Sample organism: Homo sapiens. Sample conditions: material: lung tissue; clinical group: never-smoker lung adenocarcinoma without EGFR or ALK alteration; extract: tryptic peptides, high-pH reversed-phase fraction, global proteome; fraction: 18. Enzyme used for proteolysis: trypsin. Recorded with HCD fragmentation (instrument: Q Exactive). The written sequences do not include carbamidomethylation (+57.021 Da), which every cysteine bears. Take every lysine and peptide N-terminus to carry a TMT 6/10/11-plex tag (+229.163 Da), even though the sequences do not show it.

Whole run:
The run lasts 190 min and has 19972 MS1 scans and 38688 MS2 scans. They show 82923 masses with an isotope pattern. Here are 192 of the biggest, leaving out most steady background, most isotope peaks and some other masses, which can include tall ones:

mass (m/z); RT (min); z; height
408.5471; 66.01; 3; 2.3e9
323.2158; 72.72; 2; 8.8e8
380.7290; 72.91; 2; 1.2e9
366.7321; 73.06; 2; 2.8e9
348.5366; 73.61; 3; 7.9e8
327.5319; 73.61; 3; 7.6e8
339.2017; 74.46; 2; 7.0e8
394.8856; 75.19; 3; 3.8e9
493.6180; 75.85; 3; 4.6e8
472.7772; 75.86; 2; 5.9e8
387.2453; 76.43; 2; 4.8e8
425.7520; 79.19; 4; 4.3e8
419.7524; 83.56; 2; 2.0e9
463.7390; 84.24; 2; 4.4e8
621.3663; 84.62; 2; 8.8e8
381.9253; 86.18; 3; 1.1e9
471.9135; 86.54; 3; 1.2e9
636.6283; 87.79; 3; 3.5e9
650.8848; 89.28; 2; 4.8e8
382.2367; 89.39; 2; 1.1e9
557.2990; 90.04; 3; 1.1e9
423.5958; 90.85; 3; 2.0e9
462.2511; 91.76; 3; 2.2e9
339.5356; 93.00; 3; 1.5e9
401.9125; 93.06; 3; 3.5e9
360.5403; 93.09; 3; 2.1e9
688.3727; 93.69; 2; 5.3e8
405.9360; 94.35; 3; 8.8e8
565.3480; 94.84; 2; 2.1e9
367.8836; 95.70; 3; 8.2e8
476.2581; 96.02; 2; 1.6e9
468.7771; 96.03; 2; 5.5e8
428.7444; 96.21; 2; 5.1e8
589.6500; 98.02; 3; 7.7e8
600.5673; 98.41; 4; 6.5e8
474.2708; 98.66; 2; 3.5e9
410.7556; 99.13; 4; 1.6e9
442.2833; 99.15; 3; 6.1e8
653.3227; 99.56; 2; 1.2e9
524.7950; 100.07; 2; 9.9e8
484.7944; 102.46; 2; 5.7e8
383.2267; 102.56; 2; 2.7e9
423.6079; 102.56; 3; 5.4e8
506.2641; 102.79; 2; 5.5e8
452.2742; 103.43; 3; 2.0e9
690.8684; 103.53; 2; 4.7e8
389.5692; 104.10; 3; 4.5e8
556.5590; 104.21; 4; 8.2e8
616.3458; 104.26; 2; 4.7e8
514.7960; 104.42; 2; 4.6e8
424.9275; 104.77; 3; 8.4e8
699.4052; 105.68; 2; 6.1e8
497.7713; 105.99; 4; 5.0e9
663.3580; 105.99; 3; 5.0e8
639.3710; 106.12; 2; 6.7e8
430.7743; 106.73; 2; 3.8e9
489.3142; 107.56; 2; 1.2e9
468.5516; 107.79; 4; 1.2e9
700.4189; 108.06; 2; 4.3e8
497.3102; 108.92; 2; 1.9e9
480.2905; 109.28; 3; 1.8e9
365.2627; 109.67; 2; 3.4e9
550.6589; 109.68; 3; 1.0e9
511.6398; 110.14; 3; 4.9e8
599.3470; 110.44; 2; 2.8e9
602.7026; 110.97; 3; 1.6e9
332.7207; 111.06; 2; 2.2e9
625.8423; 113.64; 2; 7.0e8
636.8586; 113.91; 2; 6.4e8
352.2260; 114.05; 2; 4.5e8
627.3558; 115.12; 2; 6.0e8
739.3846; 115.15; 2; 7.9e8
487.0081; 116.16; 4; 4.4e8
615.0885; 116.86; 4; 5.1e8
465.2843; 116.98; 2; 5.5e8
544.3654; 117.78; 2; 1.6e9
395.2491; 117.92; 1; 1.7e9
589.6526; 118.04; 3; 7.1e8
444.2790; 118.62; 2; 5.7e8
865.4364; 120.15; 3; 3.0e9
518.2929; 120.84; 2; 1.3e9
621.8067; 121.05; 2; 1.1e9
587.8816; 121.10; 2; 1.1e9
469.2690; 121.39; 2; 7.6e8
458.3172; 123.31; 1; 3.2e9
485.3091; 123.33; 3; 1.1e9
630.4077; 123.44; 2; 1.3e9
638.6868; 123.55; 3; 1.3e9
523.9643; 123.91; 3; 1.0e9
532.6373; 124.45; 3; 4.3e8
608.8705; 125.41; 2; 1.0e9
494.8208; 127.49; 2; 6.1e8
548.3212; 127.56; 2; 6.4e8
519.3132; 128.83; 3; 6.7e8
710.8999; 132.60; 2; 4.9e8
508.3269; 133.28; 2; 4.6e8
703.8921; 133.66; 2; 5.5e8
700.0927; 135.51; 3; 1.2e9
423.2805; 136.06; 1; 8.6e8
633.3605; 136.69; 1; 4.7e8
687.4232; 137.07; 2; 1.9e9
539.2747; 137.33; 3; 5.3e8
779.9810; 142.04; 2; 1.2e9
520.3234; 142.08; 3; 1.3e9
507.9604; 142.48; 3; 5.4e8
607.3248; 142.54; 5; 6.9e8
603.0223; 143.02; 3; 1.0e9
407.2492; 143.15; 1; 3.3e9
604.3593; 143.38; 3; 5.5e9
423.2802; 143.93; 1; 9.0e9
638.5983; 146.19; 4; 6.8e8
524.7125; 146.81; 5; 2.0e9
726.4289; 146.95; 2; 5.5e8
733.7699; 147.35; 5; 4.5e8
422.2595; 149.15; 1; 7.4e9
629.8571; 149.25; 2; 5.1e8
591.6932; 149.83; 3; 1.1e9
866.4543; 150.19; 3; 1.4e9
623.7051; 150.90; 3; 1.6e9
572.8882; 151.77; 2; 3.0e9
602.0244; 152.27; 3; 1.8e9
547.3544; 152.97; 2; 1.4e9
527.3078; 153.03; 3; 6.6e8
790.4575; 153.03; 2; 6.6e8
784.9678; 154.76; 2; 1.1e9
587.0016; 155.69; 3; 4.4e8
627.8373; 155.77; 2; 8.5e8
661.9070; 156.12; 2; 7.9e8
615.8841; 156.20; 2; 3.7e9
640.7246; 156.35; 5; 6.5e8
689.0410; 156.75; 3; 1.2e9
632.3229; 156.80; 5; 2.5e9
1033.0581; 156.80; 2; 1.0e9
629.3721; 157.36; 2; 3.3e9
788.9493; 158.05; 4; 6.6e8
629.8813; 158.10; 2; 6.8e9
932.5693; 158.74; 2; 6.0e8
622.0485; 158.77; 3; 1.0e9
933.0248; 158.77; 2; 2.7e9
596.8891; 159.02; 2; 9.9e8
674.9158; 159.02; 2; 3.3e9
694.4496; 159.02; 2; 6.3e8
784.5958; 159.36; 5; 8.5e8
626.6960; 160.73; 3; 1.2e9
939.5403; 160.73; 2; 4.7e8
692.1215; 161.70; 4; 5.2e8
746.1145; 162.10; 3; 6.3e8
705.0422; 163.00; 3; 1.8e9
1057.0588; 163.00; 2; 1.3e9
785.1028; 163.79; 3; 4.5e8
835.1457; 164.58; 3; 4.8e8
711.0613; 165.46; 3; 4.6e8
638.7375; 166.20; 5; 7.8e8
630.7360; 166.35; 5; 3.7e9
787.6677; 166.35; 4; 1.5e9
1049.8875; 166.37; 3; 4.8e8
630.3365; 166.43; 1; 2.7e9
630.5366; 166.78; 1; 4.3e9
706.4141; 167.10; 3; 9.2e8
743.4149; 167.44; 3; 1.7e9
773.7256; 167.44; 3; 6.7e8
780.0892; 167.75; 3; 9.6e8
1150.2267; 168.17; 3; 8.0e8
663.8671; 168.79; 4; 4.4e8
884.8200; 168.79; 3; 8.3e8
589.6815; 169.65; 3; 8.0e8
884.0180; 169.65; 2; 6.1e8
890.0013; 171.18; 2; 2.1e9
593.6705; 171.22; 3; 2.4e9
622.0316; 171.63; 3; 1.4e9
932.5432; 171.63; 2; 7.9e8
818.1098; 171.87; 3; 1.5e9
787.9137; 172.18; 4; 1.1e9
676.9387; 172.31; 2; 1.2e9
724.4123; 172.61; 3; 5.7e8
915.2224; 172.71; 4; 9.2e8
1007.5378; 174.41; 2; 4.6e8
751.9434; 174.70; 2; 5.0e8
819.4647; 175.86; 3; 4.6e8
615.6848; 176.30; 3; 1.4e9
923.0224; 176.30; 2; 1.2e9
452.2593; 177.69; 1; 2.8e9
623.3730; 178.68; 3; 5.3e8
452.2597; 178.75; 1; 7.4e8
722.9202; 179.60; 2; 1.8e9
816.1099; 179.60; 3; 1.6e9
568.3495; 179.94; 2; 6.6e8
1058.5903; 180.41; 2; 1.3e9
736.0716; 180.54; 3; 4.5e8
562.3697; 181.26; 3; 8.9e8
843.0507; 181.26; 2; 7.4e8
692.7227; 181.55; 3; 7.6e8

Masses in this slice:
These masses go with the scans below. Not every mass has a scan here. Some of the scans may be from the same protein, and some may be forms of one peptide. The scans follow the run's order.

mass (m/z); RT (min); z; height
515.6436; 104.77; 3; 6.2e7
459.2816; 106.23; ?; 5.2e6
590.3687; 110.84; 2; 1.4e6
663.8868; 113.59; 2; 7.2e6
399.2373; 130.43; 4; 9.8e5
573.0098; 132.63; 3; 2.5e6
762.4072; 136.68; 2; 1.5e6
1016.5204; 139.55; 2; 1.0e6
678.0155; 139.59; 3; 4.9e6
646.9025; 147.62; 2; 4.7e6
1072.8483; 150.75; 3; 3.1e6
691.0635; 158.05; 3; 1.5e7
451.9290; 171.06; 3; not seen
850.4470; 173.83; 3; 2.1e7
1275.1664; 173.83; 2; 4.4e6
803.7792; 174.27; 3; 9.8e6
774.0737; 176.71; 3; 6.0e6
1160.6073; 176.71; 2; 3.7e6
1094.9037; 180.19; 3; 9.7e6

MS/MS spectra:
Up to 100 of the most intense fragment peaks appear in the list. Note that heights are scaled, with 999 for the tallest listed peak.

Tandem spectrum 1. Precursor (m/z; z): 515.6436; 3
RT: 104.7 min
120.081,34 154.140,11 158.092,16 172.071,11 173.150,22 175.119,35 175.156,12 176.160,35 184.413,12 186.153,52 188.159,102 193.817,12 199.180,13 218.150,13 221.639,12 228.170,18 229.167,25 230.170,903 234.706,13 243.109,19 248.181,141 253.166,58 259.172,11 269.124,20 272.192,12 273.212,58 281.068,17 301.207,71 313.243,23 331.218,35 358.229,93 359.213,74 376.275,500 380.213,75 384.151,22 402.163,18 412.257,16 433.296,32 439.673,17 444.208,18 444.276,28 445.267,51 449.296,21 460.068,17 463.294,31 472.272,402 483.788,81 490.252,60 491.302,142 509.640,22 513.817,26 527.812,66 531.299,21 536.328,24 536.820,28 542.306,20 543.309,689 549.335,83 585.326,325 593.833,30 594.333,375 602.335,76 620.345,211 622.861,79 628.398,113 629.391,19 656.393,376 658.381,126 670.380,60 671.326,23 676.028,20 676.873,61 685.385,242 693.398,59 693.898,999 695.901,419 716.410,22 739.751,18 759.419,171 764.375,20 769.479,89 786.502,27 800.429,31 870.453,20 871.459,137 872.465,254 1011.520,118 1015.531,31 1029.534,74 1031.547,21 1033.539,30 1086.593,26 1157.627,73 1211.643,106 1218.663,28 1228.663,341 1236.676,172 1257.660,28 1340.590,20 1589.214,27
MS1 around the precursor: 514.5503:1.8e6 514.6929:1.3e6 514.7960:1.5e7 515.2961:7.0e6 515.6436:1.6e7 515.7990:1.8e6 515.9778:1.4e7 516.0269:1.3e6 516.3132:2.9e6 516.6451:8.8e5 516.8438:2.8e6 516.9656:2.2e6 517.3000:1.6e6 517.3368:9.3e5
Match: AGNAILREDK - high
From: Neutrophil gelatinase-associated lipocalin (LCN2, P80188)
Peak labels:
* 230.170 = intact tag
* 243.109 = internal GNA
* 273.212 = a1
* 301.207 = b1
* 358.229 = b2
* 376.275 = y1
* 380.213 = y4-NH3^2
* 412.257 = internal NAIL
* 444.276 = a3
* 445.267 = y5^2
* 463.294 = b7^2
* 472.272 = b3
* 491.302 = y2
* 509.640 = parent-H2O^3
* 527.812 = b8^2
* 543.309 = b4
* 585.326 = b9^2
* 602.335 = y3-H2O
* 620.345 = y3
* 622.861 = y9^2
* 628.398 = a5
* 656.393 = b5
* 759.419 = y4-NH3
* 769.479 = b6

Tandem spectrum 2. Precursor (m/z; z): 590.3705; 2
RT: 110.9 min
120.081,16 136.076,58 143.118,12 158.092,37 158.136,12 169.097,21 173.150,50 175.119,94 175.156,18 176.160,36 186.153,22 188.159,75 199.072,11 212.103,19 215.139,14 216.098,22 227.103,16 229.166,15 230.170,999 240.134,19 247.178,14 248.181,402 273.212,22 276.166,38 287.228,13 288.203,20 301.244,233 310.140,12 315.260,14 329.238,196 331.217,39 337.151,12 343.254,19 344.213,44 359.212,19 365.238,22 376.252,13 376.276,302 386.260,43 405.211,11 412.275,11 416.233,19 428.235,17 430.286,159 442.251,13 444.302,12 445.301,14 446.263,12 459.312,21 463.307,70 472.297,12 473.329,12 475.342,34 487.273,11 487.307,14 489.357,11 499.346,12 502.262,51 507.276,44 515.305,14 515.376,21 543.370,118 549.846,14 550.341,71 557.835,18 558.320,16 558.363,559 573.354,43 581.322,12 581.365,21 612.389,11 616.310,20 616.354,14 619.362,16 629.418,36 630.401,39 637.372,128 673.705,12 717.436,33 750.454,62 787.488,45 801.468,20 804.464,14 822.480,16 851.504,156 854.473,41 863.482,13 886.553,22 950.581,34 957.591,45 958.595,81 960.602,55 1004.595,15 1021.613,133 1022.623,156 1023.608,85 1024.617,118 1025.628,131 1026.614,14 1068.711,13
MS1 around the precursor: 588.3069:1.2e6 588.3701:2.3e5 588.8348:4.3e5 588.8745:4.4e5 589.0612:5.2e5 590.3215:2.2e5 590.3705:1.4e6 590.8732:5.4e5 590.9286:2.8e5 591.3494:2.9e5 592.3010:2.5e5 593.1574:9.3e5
Match: VTLSSSK - high
From: WASH complex subunit 2A (WASHC2A, Q641Q2)
Peak labels:
* 230.170 = intact tag
* 301.244 = a1
* 329.238 = b1
* 376.276 = y1
* 412.275 = b2-H2O
* 430.286 = b2
* 445.301 = y2-H2O
* 463.307 = y2
* 515.376 = a3
* 543.370 = b3
* 550.341 = y3
* 581.365 = parent-H2O^2
* 612.389 = b4-H2O
* 619.362 = y4-H2O
* 630.401 = b4
* 637.372 = y4
* 717.436 = b5
* 750.454 = y5
* 804.464 = b6
* 851.504 = y6

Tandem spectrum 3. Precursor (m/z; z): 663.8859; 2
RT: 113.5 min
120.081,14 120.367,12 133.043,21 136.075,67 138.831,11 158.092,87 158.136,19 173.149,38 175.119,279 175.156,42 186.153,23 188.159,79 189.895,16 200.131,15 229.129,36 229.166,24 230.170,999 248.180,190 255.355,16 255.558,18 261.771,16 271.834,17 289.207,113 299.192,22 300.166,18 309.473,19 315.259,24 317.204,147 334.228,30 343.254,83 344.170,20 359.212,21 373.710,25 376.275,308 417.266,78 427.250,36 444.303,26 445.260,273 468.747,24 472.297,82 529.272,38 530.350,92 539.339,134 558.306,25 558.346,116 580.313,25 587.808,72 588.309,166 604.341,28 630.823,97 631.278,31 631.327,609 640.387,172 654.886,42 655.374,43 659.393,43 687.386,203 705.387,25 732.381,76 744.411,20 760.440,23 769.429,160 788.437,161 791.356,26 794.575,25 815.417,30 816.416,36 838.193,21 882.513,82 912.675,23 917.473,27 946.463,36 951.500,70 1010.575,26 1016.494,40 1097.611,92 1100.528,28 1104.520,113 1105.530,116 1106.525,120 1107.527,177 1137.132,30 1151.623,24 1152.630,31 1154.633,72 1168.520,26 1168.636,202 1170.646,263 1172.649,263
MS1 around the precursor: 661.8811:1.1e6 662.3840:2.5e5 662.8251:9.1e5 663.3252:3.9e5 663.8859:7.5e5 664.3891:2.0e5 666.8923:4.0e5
Match: SQLETYK - high
From: Protein Hook homolog 3 (HOOK3, Q86VS8)
Peak labels:
* 136.075 = immonium Y
* 230.170 = intact tag
* 289.207 = a1
* 317.204 = b1
* 376.275 = y1
* 417.266 = a2
* 427.250 = b2-H2O
* 445.260 = b2
* 530.350 = a3
* 539.339 = y2
* 558.346 = b3
* 640.387 = y3
* 654.886 = parent-H2O^2
* 655.374 = parent-NH3^2
* 659.393 = a4
* 687.386 = b4
* 760.440 = a5
* 769.429 = y4
* 788.437 = b5
* 882.513 = y5
* 951.500 = b6
* 1010.575 = y6

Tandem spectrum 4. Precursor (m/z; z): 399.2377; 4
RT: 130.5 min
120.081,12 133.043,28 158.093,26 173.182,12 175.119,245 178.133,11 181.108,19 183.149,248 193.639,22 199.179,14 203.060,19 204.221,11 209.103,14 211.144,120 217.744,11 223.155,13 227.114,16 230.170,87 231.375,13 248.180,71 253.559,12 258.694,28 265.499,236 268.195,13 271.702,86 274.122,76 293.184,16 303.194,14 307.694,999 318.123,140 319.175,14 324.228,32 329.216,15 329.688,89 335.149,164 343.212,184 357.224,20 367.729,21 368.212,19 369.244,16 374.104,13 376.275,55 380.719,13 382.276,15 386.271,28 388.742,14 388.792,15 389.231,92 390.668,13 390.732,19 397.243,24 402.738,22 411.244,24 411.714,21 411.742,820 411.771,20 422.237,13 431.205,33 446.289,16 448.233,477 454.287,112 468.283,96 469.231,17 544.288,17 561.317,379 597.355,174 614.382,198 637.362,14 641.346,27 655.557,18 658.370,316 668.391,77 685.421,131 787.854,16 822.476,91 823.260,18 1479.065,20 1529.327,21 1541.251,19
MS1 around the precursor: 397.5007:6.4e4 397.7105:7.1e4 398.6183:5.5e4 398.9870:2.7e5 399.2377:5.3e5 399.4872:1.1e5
Match: RLDAHLPLLCR at M+1 - high
From: BLOC-2 complex member HPS6 (HPS6, Q86YV9)
Peak labels:
* 133.043 = immonium C(cam)
* 158.093 = y1-NH3
* 175.119 = y1
* 181.108 = internal AH-CO
* 183.149 = internal LP-CO
* 193.639 = b1^2
* 209.103 = internal AH
* 211.144 = internal LP
* 230.170 = intact tag
* 274.122 = internal LC
* 307.694 = b3^2
* 318.123 = y2-NH3
* 324.228 = internal LPL
* 329.688 = y5^2
* 335.149 = y2
* 343.212 = b4^2
* 386.271 = b1
* 402.738 = b5-H2O^2
* 411.742 = b5^2
* 431.205 = y3-NH3
* 448.233 = y3
* 468.283 = b6^2
* 544.288 = y4-NH3
* 561.317 = y4
* 597.355 = b3-NH3
* 614.382 = b3
* 641.346 = y5-NH3
* 658.370 = y5
* 668.391 = b4-NH3
* 685.421 = b4
* 822.476 = b5

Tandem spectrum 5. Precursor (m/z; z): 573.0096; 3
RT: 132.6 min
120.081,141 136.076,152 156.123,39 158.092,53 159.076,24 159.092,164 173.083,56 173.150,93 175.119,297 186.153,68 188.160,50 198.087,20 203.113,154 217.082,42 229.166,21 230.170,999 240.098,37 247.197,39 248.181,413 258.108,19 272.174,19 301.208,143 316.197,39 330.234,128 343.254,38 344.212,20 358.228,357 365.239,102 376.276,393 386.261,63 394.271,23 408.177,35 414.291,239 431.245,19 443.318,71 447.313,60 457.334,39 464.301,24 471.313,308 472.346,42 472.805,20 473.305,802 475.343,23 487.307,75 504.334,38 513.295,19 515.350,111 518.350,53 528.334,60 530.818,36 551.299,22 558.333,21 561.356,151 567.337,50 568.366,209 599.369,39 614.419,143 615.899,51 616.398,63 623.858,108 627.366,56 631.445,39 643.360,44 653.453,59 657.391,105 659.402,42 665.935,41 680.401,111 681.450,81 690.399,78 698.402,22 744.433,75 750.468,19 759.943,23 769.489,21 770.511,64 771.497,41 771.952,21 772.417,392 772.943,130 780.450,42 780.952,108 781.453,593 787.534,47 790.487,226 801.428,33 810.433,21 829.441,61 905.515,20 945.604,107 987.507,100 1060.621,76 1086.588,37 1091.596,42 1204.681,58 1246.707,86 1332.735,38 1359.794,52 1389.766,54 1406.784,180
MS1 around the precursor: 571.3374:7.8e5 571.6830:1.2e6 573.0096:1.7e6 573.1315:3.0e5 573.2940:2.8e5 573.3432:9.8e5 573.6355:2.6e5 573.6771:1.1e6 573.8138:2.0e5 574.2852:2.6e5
Match: QLWDGTGVVKR - high
From: L-amino-acid oxidase (IL4I1, Q96RQ9)
Peak labels:
* 158.092 = y1-NH3
* 159.092 = immonium W
* 175.119 = y1
* 230.170 = intact tag
* 330.234 = a1
* 358.228 = b1
* 394.271 = y5^2
* 443.318 = a2
* 464.301 = y7-H2O^2
* 471.313 = b2
* 473.305 = y7^2
* 515.350 = y2-NH3
* 530.818 = y8^2
* 567.337 = parent-NH3^3
* 614.419 = y3-NH3
* 623.858 = y9^2
* 631.445 = y3
* 657.391 = b3
* 680.401 = y10^2
* 770.511 = y5-NH3
* 771.952 = b10^2
* 772.417 = b4
* 787.534 = y5
* 829.441 = b5
* 945.604 = y7
* 987.507 = b7
* 1060.621 = y8
* 1246.707 = y9
* 1359.794 = y10

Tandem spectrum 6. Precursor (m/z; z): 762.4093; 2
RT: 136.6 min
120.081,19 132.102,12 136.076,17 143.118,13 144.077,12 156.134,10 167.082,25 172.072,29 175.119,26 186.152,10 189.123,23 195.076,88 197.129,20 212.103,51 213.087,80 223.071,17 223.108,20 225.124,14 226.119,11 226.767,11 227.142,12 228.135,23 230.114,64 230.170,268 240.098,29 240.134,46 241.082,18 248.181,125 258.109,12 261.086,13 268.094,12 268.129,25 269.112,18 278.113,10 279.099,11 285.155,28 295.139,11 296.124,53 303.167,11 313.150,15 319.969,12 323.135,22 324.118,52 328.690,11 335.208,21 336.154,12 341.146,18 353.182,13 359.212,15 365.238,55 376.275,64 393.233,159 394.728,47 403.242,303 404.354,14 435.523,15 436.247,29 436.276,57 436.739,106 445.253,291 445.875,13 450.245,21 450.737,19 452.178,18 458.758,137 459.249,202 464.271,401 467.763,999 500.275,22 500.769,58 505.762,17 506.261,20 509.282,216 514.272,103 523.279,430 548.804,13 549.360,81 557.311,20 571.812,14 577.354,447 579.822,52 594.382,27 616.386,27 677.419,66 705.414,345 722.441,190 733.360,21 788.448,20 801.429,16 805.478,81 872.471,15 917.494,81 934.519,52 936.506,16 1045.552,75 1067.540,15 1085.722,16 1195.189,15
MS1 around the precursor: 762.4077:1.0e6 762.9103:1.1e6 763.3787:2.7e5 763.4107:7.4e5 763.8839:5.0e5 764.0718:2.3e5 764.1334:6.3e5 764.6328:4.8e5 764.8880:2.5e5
Match: not identified

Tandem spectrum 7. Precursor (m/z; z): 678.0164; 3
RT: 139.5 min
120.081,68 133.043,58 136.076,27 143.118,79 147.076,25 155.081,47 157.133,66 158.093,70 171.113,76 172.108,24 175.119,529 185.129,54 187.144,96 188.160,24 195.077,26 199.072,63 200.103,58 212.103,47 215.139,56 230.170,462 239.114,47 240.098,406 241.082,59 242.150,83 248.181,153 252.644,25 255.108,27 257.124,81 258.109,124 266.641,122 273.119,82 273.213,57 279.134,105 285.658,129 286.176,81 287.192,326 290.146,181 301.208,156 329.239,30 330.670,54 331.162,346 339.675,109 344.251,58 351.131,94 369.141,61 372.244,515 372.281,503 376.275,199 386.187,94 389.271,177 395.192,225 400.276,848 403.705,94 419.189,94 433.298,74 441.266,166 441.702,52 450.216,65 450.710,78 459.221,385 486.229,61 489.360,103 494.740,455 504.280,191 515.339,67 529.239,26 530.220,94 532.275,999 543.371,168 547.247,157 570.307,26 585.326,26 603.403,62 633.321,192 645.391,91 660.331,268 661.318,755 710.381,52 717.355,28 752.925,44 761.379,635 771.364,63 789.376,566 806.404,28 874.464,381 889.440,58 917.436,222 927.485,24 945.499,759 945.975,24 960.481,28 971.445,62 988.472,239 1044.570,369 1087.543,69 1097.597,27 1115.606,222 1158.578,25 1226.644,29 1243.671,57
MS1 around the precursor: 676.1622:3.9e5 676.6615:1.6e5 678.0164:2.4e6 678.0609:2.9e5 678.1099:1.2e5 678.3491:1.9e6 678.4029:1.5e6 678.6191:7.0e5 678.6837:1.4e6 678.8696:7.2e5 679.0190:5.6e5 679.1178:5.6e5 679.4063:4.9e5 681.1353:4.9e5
Match: AACEQQAVALTLQEDR - high
From: Protein PAXX (PAXX, Q9BUH6)
Peak labels:
* 133.043 = immonium C(cam)
* 143.118 = internal AV-CO
* 157.133 = internal AL-CO
* 158.093 = y1-NH3
* 171.113 = internal AV
* 172.108 = internal QA-CO
* 175.119 = y1
* 185.129 = internal AL
* 187.144 = internal LT-CO
* 200.103 = internal QA
* 215.139 = internal LT
* 230.170 = intact tag
* 240.098 = internal EQ-H2O
* 242.150 = internal LQ
* 257.124 = internal QQ
* 258.109 = internal EQ
* 273.119 = y2-NH3
* 273.213 = a1
* 286.176 = internal ALT
* 290.146 = y2
* 301.208 = b1
* 330.670 = y5^2
* 344.251 = a2
* 372.244 = b2
* 419.189 = y3
* 504.280 = a3
* 529.239 = y4-H2O
* 530.220 = y4-NH3
* 532.275 = b3
* 547.247 = y4
* 633.321 = a4
* 660.331 = y5
* 661.318 = b4
* 761.379 = y6
* 771.364 = b5-H2O
* 789.376 = b5
* 874.464 = y7
* 889.440 = a6
* 917.436 = b6
* 927.485 = y8-H2O
* 945.499 = y8
* 960.481 = a7
* 971.445 = b7-NH3
* 988.472 = b7
* 1044.570 = y9
* 1087.543 = b8
* 1097.597 = y10-H2O
* 1115.606 = y10
* 1158.578 = b9
* 1226.644 = y11-NH3
* 1243.671 = y11

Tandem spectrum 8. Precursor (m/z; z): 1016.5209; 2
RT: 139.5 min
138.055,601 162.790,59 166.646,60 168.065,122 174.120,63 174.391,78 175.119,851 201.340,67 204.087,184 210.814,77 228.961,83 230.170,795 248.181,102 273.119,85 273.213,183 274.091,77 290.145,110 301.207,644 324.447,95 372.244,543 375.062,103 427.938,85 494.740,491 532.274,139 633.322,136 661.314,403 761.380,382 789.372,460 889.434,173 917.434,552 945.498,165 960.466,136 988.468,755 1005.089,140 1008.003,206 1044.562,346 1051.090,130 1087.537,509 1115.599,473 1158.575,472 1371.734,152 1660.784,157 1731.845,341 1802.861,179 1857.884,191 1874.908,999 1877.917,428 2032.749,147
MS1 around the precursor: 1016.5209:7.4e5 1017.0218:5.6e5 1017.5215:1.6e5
Same neutral mass as scan 7, at another charge and at about the same time. Recurring here: scan 7's b8, b9, y1, y2, y6, y8, y9 and y10.
Match: AACEQQAVALTLQEDR - high
From: Protein PAXX (PAXX, Q9BUH6)
Peak labels:
* 175.119 = y1
* 230.170 = intact tag
* 273.119 = y2-NH3
* 273.213 = a1
* 290.145 = y2
* 301.207 = b1
* 372.244 = b2
* 532.274 = b3
* 633.322 = a4
* 661.314 = b4
* 761.380 = y6
* 789.372 = b5
* 889.434 = a6
* 917.434 = b6
* 945.498 = y8
* 988.468 = b7
* 1008.003 = parent-NH3^2
* 1044.562 = y9
* 1087.537 = b8
* 1115.599 = y10
* 1158.575 = b9
* 1371.734 = y12
* 1660.784 = y14
* 1731.845 = y15

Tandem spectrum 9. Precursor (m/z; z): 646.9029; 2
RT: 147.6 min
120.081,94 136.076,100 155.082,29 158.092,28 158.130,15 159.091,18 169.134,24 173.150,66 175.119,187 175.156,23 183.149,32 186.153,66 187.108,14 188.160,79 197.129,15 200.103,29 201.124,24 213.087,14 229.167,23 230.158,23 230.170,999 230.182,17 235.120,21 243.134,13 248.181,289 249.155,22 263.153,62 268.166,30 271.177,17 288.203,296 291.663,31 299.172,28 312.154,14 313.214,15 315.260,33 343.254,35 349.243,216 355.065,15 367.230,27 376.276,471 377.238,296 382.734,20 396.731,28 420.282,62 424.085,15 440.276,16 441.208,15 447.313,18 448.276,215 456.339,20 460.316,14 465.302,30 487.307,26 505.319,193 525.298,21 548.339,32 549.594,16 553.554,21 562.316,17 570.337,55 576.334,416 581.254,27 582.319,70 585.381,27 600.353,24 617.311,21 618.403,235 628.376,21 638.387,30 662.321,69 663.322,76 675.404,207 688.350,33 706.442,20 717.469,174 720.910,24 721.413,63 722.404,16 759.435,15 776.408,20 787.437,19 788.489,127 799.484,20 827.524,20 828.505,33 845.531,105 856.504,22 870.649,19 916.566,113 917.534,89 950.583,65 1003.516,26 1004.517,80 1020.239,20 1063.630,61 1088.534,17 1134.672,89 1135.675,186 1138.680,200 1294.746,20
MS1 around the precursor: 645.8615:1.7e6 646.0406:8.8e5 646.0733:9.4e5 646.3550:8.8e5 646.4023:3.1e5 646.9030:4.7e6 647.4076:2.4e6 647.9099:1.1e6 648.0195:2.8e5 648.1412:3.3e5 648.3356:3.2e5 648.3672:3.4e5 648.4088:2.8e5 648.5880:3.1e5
Match: FAQVLEK - high
From: Long-chain fatty acid transport protein 4 (SLC27A4, Q6P1M0)
Peak labels:
* 120.081 = immonium F
* 200.103 = internal AQ
* 230.170 = intact tag
* 243.134 = internal LE
* 299.172 = internal AQV
* 349.243 = a1
* 376.276 = y1
* 377.238 = b1
* 420.282 = a2
* 448.276 = b2
* 487.307 = y2-H2O
* 505.319 = y2
* 548.339 = a3
* 576.334 = b3
* 618.403 = y3
* 638.387 = parent-NH3^2
* 675.404 = b4
* 717.469 = y4
* 788.489 = b5
* 827.524 = y5-H2O
* 828.505 = y5-NH3
* 845.531 = y5
* 916.566 = y6
* 917.534 = b6

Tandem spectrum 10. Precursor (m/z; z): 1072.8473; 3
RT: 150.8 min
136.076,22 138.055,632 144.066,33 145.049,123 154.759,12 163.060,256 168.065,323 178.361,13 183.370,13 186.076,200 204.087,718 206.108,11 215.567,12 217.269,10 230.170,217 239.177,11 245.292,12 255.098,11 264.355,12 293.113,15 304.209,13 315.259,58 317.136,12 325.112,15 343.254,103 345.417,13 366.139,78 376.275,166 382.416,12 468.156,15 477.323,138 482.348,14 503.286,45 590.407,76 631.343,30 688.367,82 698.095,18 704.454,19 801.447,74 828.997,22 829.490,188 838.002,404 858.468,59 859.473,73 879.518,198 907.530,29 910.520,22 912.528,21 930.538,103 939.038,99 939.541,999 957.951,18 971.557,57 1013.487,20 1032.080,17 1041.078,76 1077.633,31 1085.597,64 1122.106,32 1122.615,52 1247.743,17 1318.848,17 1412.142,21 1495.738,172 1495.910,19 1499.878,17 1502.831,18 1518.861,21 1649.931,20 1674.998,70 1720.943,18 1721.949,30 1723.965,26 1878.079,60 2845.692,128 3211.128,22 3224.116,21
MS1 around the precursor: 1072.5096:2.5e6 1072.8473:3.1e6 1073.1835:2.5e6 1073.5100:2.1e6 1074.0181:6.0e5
Match: LCQGLGLN[+1540.5285]LTK at M+1 - fairly high
From: L-amino-acid oxidase (IL4I1, Q96RQ9)
Peak labels:
* 138.055 = ox HexNAc fragment
* 144.066 = ox HexNAc fragment
* 168.065 = ox HexNAc-2H2O
* 186.076 = ox HexNAc-H2O
* 204.087 = ox HexNAc
* 230.170 = intact tag
* 315.259 = a1
* 343.254 = b1
* 366.139 = ox HexHexNAc
* 376.275 = y1
* 477.323 = y2
* 503.286 = b2
* 590.407 = y3
* 631.343 = b3
* 688.367 = b4
* 704.454 = y4
* 801.447 = b5
* 838.002 = Y0^2
* 858.468 = b6
* 859.473 = b6 13C
* 939.541 = Y1^2
* 971.557 = b7
* 1041.078 = Y2^2
* 1085.597 = b8
* 1122.106 = Y3^2
* 1122.615 = Y3^2 13C
* 1674.998 = Y0
* 1878.079 = Y1

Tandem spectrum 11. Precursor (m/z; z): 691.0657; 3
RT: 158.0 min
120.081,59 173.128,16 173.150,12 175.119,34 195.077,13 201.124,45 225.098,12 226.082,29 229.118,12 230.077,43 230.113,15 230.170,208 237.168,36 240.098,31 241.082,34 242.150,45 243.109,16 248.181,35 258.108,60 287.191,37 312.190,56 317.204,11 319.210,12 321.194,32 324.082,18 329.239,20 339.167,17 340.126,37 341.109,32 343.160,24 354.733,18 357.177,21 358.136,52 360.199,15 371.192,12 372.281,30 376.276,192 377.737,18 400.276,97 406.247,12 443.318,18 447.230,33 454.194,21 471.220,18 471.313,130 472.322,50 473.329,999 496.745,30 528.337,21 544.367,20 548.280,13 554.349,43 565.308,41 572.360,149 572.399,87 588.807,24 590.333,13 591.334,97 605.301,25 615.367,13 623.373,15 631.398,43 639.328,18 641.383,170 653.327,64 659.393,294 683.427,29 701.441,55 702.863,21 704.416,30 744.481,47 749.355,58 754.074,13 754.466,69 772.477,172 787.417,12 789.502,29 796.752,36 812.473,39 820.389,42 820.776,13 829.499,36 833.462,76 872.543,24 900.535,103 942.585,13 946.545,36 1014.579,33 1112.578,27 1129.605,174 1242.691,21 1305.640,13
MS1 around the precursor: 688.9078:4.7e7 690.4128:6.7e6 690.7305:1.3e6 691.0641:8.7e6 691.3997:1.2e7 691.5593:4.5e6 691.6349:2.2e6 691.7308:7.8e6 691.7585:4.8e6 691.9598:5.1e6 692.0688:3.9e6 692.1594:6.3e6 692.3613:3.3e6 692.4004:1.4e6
Match: GLATSLQNDLQEVPK - high
From: Spartin (SPART, Q8N0X7)
Peak labels:
* 173.128 = internal SL-CO
* 201.124 = internal SL
* 229.118 = internal DL
* 230.077 = internal ND
* 230.113 = internal QE-CO
* 230.170 = intact tag
* 237.168 = y2^2
* 240.098 = internal QE-H2O
* 242.150 = internal LQ
* 243.109 = internal QN
* 258.108 = internal QE
* 287.191 = b1
* 343.160 = internal NDL
* 357.177 = internal DLQ
* 358.136 = internal QND
* 371.192 = internal LQE
* 372.281 = a2
* 376.276 = y1
* 400.276 = b2
* 406.247 = y5-H2O^2
* 443.318 = a3
* 471.220 = internal LQND
* 471.313 = b3
* 473.329 = y2
* 544.367 = a4
* 554.349 = b4-H2O
* 572.360 = b4
* 572.399 = y3
* 631.398 = a5
* 641.383 = b5-H2O
* 659.393 = b5
* 683.427 = y4-H2O
* 701.441 = y4
* 744.481 = a6
* 754.466 = b6-H2O
* 772.477 = b6
* 812.473 = y5-NH3
* 829.499 = y5
* 872.543 = a7
* 900.535 = b7
* 942.585 = y6
* 1014.579 = b8
* 1112.578 = b9-NH3
* 1129.605 = b9
* 1242.691 = b10

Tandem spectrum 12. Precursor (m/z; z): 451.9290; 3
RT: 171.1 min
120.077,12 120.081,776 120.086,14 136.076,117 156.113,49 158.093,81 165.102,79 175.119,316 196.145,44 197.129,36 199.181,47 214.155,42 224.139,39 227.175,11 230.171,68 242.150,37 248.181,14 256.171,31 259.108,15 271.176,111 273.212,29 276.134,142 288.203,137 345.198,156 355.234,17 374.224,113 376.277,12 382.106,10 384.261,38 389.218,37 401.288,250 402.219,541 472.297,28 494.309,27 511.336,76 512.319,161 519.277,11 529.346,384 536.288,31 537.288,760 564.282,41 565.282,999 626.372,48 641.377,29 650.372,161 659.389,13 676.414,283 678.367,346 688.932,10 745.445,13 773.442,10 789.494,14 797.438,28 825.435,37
Match: DGYLFQLLR - high
From: Histidine-rich glycoprotein (HRG, P04196)
Peak labels:
* 120.081 = immonium F
* 136.076 = immonium Y
* 158.093 = y1-NH3
* 175.119 = y1
* 199.181 = internal LL-CO
* 214.155 = internal QL-CO
* 227.175 = internal LL
* 230.171 = intact tag
* 242.150 = internal QL
* 271.176 = y2-NH3
* 276.134 = internal FQ
* 288.203 = y2
* 345.198 = b1
* 355.234 = internal QLL
* 374.224 = a2
* 384.261 = y3-NH3
* 389.218 = internal LFQ
* 401.288 = y3
* 402.219 = b2
* 511.336 = y4-H2O
* 512.319 = y4-NH3
* 529.346 = y4
* 537.288 = a3
* 565.282 = b3
* 650.372 = a4
* 659.389 = y5-NH3
* 676.414 = y5
* 678.367 = b4
* 789.494 = y6
* 797.438 = a5
* 825.435 = b5

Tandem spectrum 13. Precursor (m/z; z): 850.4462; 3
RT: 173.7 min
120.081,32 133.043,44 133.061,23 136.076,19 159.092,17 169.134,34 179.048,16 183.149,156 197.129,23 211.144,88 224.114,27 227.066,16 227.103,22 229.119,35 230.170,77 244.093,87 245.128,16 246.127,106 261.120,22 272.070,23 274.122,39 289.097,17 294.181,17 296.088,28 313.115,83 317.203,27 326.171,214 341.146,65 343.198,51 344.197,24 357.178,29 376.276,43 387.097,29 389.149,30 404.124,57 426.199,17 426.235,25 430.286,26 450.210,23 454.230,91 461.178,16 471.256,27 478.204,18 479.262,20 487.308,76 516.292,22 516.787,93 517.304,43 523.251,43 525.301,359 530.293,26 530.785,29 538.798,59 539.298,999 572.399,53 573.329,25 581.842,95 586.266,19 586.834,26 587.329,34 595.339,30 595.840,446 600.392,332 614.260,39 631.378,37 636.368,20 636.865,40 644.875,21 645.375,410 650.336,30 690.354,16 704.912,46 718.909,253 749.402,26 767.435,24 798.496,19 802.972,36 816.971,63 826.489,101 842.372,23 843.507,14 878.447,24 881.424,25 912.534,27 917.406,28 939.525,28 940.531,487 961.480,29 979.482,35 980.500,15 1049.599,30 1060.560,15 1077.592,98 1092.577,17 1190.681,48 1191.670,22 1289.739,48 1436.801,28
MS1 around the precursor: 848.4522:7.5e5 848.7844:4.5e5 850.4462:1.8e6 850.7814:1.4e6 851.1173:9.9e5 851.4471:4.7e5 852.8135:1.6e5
Match: SLGLPENHIVFPVPIDQCIDG - high
From: Neutrophil gelatinase-associated lipocalin (LCN2, P80188)
Peak labels:
* 120.081 = immonium F
* 133.043 = immonium C(cam)
* 169.134 = internal PV-CO
* 183.149 = internal LP-CO
* 197.129 = internal PV
* 211.144 = internal LP
* 227.103 = internal PE
* 229.119 = internal ID
* 230.170 = intact tag
* 244.093 = internal EN
* 245.128 = internal FP
* 246.127 = internal CI-CO
* 274.122 = internal CI
* 289.097 = internal QC
* 294.181 = internal PVP
* 317.203 = b1
* 326.171 = internal PID
* 341.146 = internal PEN
* 344.197 = internal VFP
* 357.178 = internal IDQ
* 389.149 = internal CID
* 404.124 = internal DQC
* 430.286 = b2
* 454.230 = internal LPEN
* 478.204 = internal PENH
* 487.308 = b3
* 530.293 = b8-H2O^2
* 530.785 = b8-NH3^2
* 539.298 = b8^2
* 572.399 = a4
* 586.834 = b9-H2O^2
* 587.329 = b9-NH3^2
* 595.840 = b9^2
* 600.392 = b4
* 614.260 = internal PIDQC
* 636.368 = b10-H2O^2
* 636.865 = b10-NH3^2
* 645.375 = b10^2
* 690.354 = internal PENHIV
* 718.909 = b11^2
* 767.435 = b12^2
* 798.496 = a6
* 816.971 = b13^2
* 826.489 = b6
* 912.534 = a7
* 917.406 = y8
* 940.531 = b7
* 1049.599 = a8
* 1060.560 = b8-NH3
* 1077.592 = b8
* 1190.681 = b9
* 1289.739 = b10
* 1436.801 = b11

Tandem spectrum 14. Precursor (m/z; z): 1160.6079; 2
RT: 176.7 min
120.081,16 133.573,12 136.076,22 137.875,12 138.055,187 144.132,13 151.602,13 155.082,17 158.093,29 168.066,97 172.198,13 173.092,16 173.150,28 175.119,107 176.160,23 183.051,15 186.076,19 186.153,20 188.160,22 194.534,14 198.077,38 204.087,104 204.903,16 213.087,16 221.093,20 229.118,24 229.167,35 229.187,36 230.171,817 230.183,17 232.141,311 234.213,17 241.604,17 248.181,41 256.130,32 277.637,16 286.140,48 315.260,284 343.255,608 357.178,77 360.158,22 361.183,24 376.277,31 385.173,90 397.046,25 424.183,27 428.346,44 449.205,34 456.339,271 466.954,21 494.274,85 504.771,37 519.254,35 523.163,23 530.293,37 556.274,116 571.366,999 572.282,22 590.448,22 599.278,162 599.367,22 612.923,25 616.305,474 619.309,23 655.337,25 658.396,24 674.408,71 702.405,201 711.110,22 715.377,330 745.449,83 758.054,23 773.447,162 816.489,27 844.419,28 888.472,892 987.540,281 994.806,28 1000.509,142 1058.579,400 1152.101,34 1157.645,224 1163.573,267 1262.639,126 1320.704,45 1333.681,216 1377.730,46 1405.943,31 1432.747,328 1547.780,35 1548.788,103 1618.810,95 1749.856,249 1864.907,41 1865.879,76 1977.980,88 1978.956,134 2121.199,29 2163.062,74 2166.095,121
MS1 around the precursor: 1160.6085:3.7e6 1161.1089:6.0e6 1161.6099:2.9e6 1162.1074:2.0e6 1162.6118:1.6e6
Match: LLDMADVAVYGVEVPGTEGR - high
From: Long-chain fatty acid transport protein 4 (SLC27A4, Q6P1M0)
Peak labels:
* 136.076 = immonium Y
* 155.082 = internal PG
* 158.093 = y1-NH3
* 175.119 = y1
* 221.093 = internal YG
* 229.118 = internal LD
* 230.171 = intact tag
* 232.141 = y2
* 256.130 = internal PGT
* 286.140 = internal ADV
* 315.260 = a1
* 343.255 = b1
* 357.178 = internal ADVA
* 360.158 = internal LDM
* 361.183 = y3
* 385.173 = internal PGTE
* 428.346 = a2
* 449.205 = internal YGVE
* 456.339 = b2
* 519.254 = y5
* 571.366 = b3
* 599.278 = y6-NH3
* 616.305 = y6
* 674.408 = a4
* 702.405 = b4
* 715.377 = y7
* 745.449 = a5
* 773.447 = b5
* 844.419 = y8
* 888.472 = b6
* 987.540 = b7
* 1000.509 = y10
* 1058.579 = b8
* 1152.101 = parent-NH3^2
* 1157.645 = b9
* 1163.573 = y11
* 1262.639 = y12
* 1320.704 = b10
* 1333.681 = y13
* 1377.730 = b11
* 1432.747 = y14
* 1547.780 = y15
* 1618.810 = y16
* 1749.856 = y17
* 1977.980 = y19

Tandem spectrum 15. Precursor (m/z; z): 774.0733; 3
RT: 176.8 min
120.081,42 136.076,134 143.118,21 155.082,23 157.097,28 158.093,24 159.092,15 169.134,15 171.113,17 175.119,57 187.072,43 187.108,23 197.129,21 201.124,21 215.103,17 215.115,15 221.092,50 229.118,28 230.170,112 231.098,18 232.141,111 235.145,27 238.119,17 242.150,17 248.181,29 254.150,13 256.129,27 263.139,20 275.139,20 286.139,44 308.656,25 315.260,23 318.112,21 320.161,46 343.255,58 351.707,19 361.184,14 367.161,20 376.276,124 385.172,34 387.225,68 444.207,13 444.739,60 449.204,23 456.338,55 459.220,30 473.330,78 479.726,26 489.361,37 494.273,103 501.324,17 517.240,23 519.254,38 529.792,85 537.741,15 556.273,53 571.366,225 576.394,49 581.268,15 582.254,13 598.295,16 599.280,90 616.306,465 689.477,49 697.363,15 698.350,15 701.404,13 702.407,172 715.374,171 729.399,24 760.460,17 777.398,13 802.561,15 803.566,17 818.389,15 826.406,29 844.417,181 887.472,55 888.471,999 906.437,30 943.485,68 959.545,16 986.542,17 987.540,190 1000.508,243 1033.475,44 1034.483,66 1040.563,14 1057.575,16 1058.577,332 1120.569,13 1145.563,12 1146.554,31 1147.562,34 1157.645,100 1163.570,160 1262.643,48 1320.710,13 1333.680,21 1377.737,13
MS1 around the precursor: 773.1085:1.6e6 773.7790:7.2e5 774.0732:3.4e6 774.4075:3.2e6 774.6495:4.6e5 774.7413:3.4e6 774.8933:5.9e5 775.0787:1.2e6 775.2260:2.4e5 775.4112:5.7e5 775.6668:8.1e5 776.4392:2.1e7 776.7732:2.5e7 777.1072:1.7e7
The same neutral mass as scan 14, in a different charge state and at about the same time. Recurring here: that scan's y5, y6, y7, y8, y10, y11, y12 and y13.
Match: LLDMADVAVYGVEVPGTEGR - high
From: Long-chain fatty acid transport protein 4 (SLC27A4, Q6P1M0)
Peak labels:
* 136.076 = immonium Y
* 143.118 = internal VA-CO
* 155.082 = internal PG
* 157.097 = internal GV
* 158.093 = y1-NH3
* 169.134 = internal VP-CO
* 171.113 = internal VA
* 175.119 = y1
* 187.072 = internal AD
* 187.108 = internal DV-CO
* 197.129 = internal VP
* 201.124 = internal LD-CO
* 215.103 = internal DV
* 215.115 = y2-NH3
* 221.092 = internal YG
* 229.118 = internal LD
* 230.170 = intact tag
* 231.098 = internal TE
* 232.141 = y2
* 235.145 = internal VY-CO
* 238.119 = internal PGT-H2O
* 254.150 = internal VPG
* 256.129 = internal PGT
* 263.139 = internal VY
* 286.139 = internal ADV
* 308.656 = y6^2
* 315.260 = a1
* 318.112 = internal DMA
* 320.161 = internal VYG
* 343.255 = b1
* 361.184 = y3
* 385.172 = internal PGTE
* 449.204 = internal YGVE
* 456.338 = b2
* 519.254 = y5
* 571.366 = b3
* 598.295 = y6-H2O
* 599.280 = y6-NH3
* 616.306 = y6
* 697.363 = y7-H2O
* 698.350 = y7-NH3
* 702.407 = b4
* 715.374 = y7
* 826.406 = y8-H2O
* 844.417 = y8
* 888.471 = b6
* 943.485 = y9
* 959.545 = a7
* 987.540 = b7
* 1000.508 = y10
* 1040.563 = b8-H2O
* 1058.577 = b8
* 1145.563 = y11-H2O
* 1146.554 = y11-NH3
* 1147.562 = y11-NH3 13C
* 1157.645 = b9
* 1163.570 = y11
* 1262.643 = y12
* 1320.710 = b10
* 1333.680 = y13
* 1377.737 = b11

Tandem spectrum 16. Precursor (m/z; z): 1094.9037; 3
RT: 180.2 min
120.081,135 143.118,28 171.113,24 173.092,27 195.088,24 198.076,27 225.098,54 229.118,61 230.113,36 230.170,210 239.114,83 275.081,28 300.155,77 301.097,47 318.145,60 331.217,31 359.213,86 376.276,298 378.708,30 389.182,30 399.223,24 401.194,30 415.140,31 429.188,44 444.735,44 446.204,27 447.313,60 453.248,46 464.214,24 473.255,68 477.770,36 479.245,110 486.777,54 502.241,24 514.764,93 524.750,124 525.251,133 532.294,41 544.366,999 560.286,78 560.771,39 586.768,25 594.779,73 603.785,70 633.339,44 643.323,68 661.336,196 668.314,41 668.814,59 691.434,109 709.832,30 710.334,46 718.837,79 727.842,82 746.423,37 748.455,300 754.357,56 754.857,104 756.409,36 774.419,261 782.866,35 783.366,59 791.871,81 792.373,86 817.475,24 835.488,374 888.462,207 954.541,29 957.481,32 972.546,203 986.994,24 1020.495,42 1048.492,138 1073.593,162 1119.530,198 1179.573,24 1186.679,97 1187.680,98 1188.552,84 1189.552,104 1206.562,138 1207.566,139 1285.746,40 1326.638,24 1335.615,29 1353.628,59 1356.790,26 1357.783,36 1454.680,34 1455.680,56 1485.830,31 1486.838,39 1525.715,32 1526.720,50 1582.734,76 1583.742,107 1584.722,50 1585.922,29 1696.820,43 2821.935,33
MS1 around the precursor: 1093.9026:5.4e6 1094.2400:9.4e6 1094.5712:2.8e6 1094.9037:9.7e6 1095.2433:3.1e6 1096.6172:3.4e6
Match: ENSTLNCASFTAGIVEAVLTHSGFPAK at M+3 - fairly high
From: Trafficking protein particle complex subunit 5 (TRAPPC5, Q8IUR0)
Peak labels:
* 120.081 = immonium F
* 143.118 = internal GI-CO
* 171.113 = internal GI
* 173.092 = internal TA
* 225.098 = internal HS
* 229.118 = internal VE
* 230.113 = internal TAG
* 230.170 = intact tag
* 239.114 = internal TH
* 275.081 = internal NC
* 300.155 = internal VEA
* 331.217 = a1
* 359.213 = b1
* 376.276 = y1
* 389.182 = internal SGFP
* 399.223 = internal GIVE
* 429.188 = internal HSGF
* 447.313 = y2
* 473.255 = b2
* 477.770 = y7-H2O^2
* 486.777 = y7^2
* 532.294 = a3
* 544.366 = y3
* 560.286 = b3
* 633.339 = a4
* 643.323 = b4-H2O
* 661.336 = b4
* 691.434 = y4
* 746.423 = a5
* 748.455 = y5
* 756.409 = b5-H2O
* 774.419 = b5
* 817.475 = y6-H2O
* 835.488 = y6
* 888.462 = b6
* 954.541 = y7-H2O
* 972.546 = y7
* 1020.495 = a7
* 1048.492 = b7
* 1073.593 = y8
* 1119.530 = b8
* 1186.679 = y9
* 1187.680 = y9 13C
* 1188.552 = b9-H2O
* 1189.552 = b9-H2O 13C
* 1206.562 = b9
* 1207.566 = b9 13C
* 1285.746 = y10
* 1335.615 = b10-H2O
* 1353.628 = b10
* 1356.790 = y11
* 1357.783 = y11 13C
* 1454.680 = b11
* 1455.680 = b11 13C
* 1485.830 = y12
* 1486.838 = y12 13C
* 1525.715 = b12
* 1526.720 = b12 13C
* 1582.734 = b13
* 1583.742 = b13 13C

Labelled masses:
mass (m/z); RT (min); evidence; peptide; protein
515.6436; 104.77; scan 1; AGNAILREDK; LCN2
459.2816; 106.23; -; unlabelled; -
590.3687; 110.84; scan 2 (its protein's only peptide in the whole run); VTLSSSK; WASHC2A (rests on one peptide)
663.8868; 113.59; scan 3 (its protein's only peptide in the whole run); SQLETYK; HOOK3 (rests on one peptide)
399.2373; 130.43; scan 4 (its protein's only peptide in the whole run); RLDAHLPLLCR at M+1; HPS6 (rests on one peptide)
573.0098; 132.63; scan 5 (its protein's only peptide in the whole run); QLWDGTGVVKR; IL4I1 (rests on one peptide)
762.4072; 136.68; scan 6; unlabelled; -
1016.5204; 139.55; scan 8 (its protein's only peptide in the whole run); AACEQQAVALTLQEDR; PAXX (rests on one peptide)
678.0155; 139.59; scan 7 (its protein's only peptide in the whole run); AACEQQAVALTLQEDR; PAXX (rests on one peptide)
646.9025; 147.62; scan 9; FAQVLEK; SLC27A4
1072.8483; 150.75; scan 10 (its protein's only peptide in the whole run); LCQGLGLN[+1540.5285]LTK at M+1; IL4I1 (rests on one peptide)
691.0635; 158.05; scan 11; GLATSLQNDLQEVPK; SPART
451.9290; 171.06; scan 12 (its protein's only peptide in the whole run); DGYLFQLLR; HRG (rests on one peptide)
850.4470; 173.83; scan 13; SLGLPENHIVFPVPIDQCIDG; LCN2
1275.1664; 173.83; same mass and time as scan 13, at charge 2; SLGLPENHIVFPVPIDQCIDG; LCN2
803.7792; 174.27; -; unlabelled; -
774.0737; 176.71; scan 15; LLDMADVAVYGVEVPGTEGR; SLC27A4
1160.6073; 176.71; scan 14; LLDMADVAVYGVEVPGTEGR; SLC27A4
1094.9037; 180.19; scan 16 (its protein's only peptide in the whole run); ENSTLNCASFTAGIVEAVLTHSGFPAK at M+3; TRAPPC5 (rests on one peptide)

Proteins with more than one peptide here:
- Scans 1 and 13: 2 peptides of Neutrophil gelatinase-associated lipocalin (LCN2, P80188). These scans cover residues 57-66 and 178-198 of its 198 residues.
- Scans 5 and 10: 2 peptides of L-amino-acid oxidase (IL4I1, Q96RQ9). These scans cover residues 127-137 and 433-443 of its 567 residues.
- Scans 9, 14 and 15: 2 peptides of Long-chain fatty acid transport protein 4 (SLC27A4, Q6P1M0). These scans cover residues 528-547 and 565-571 of its 643 residues.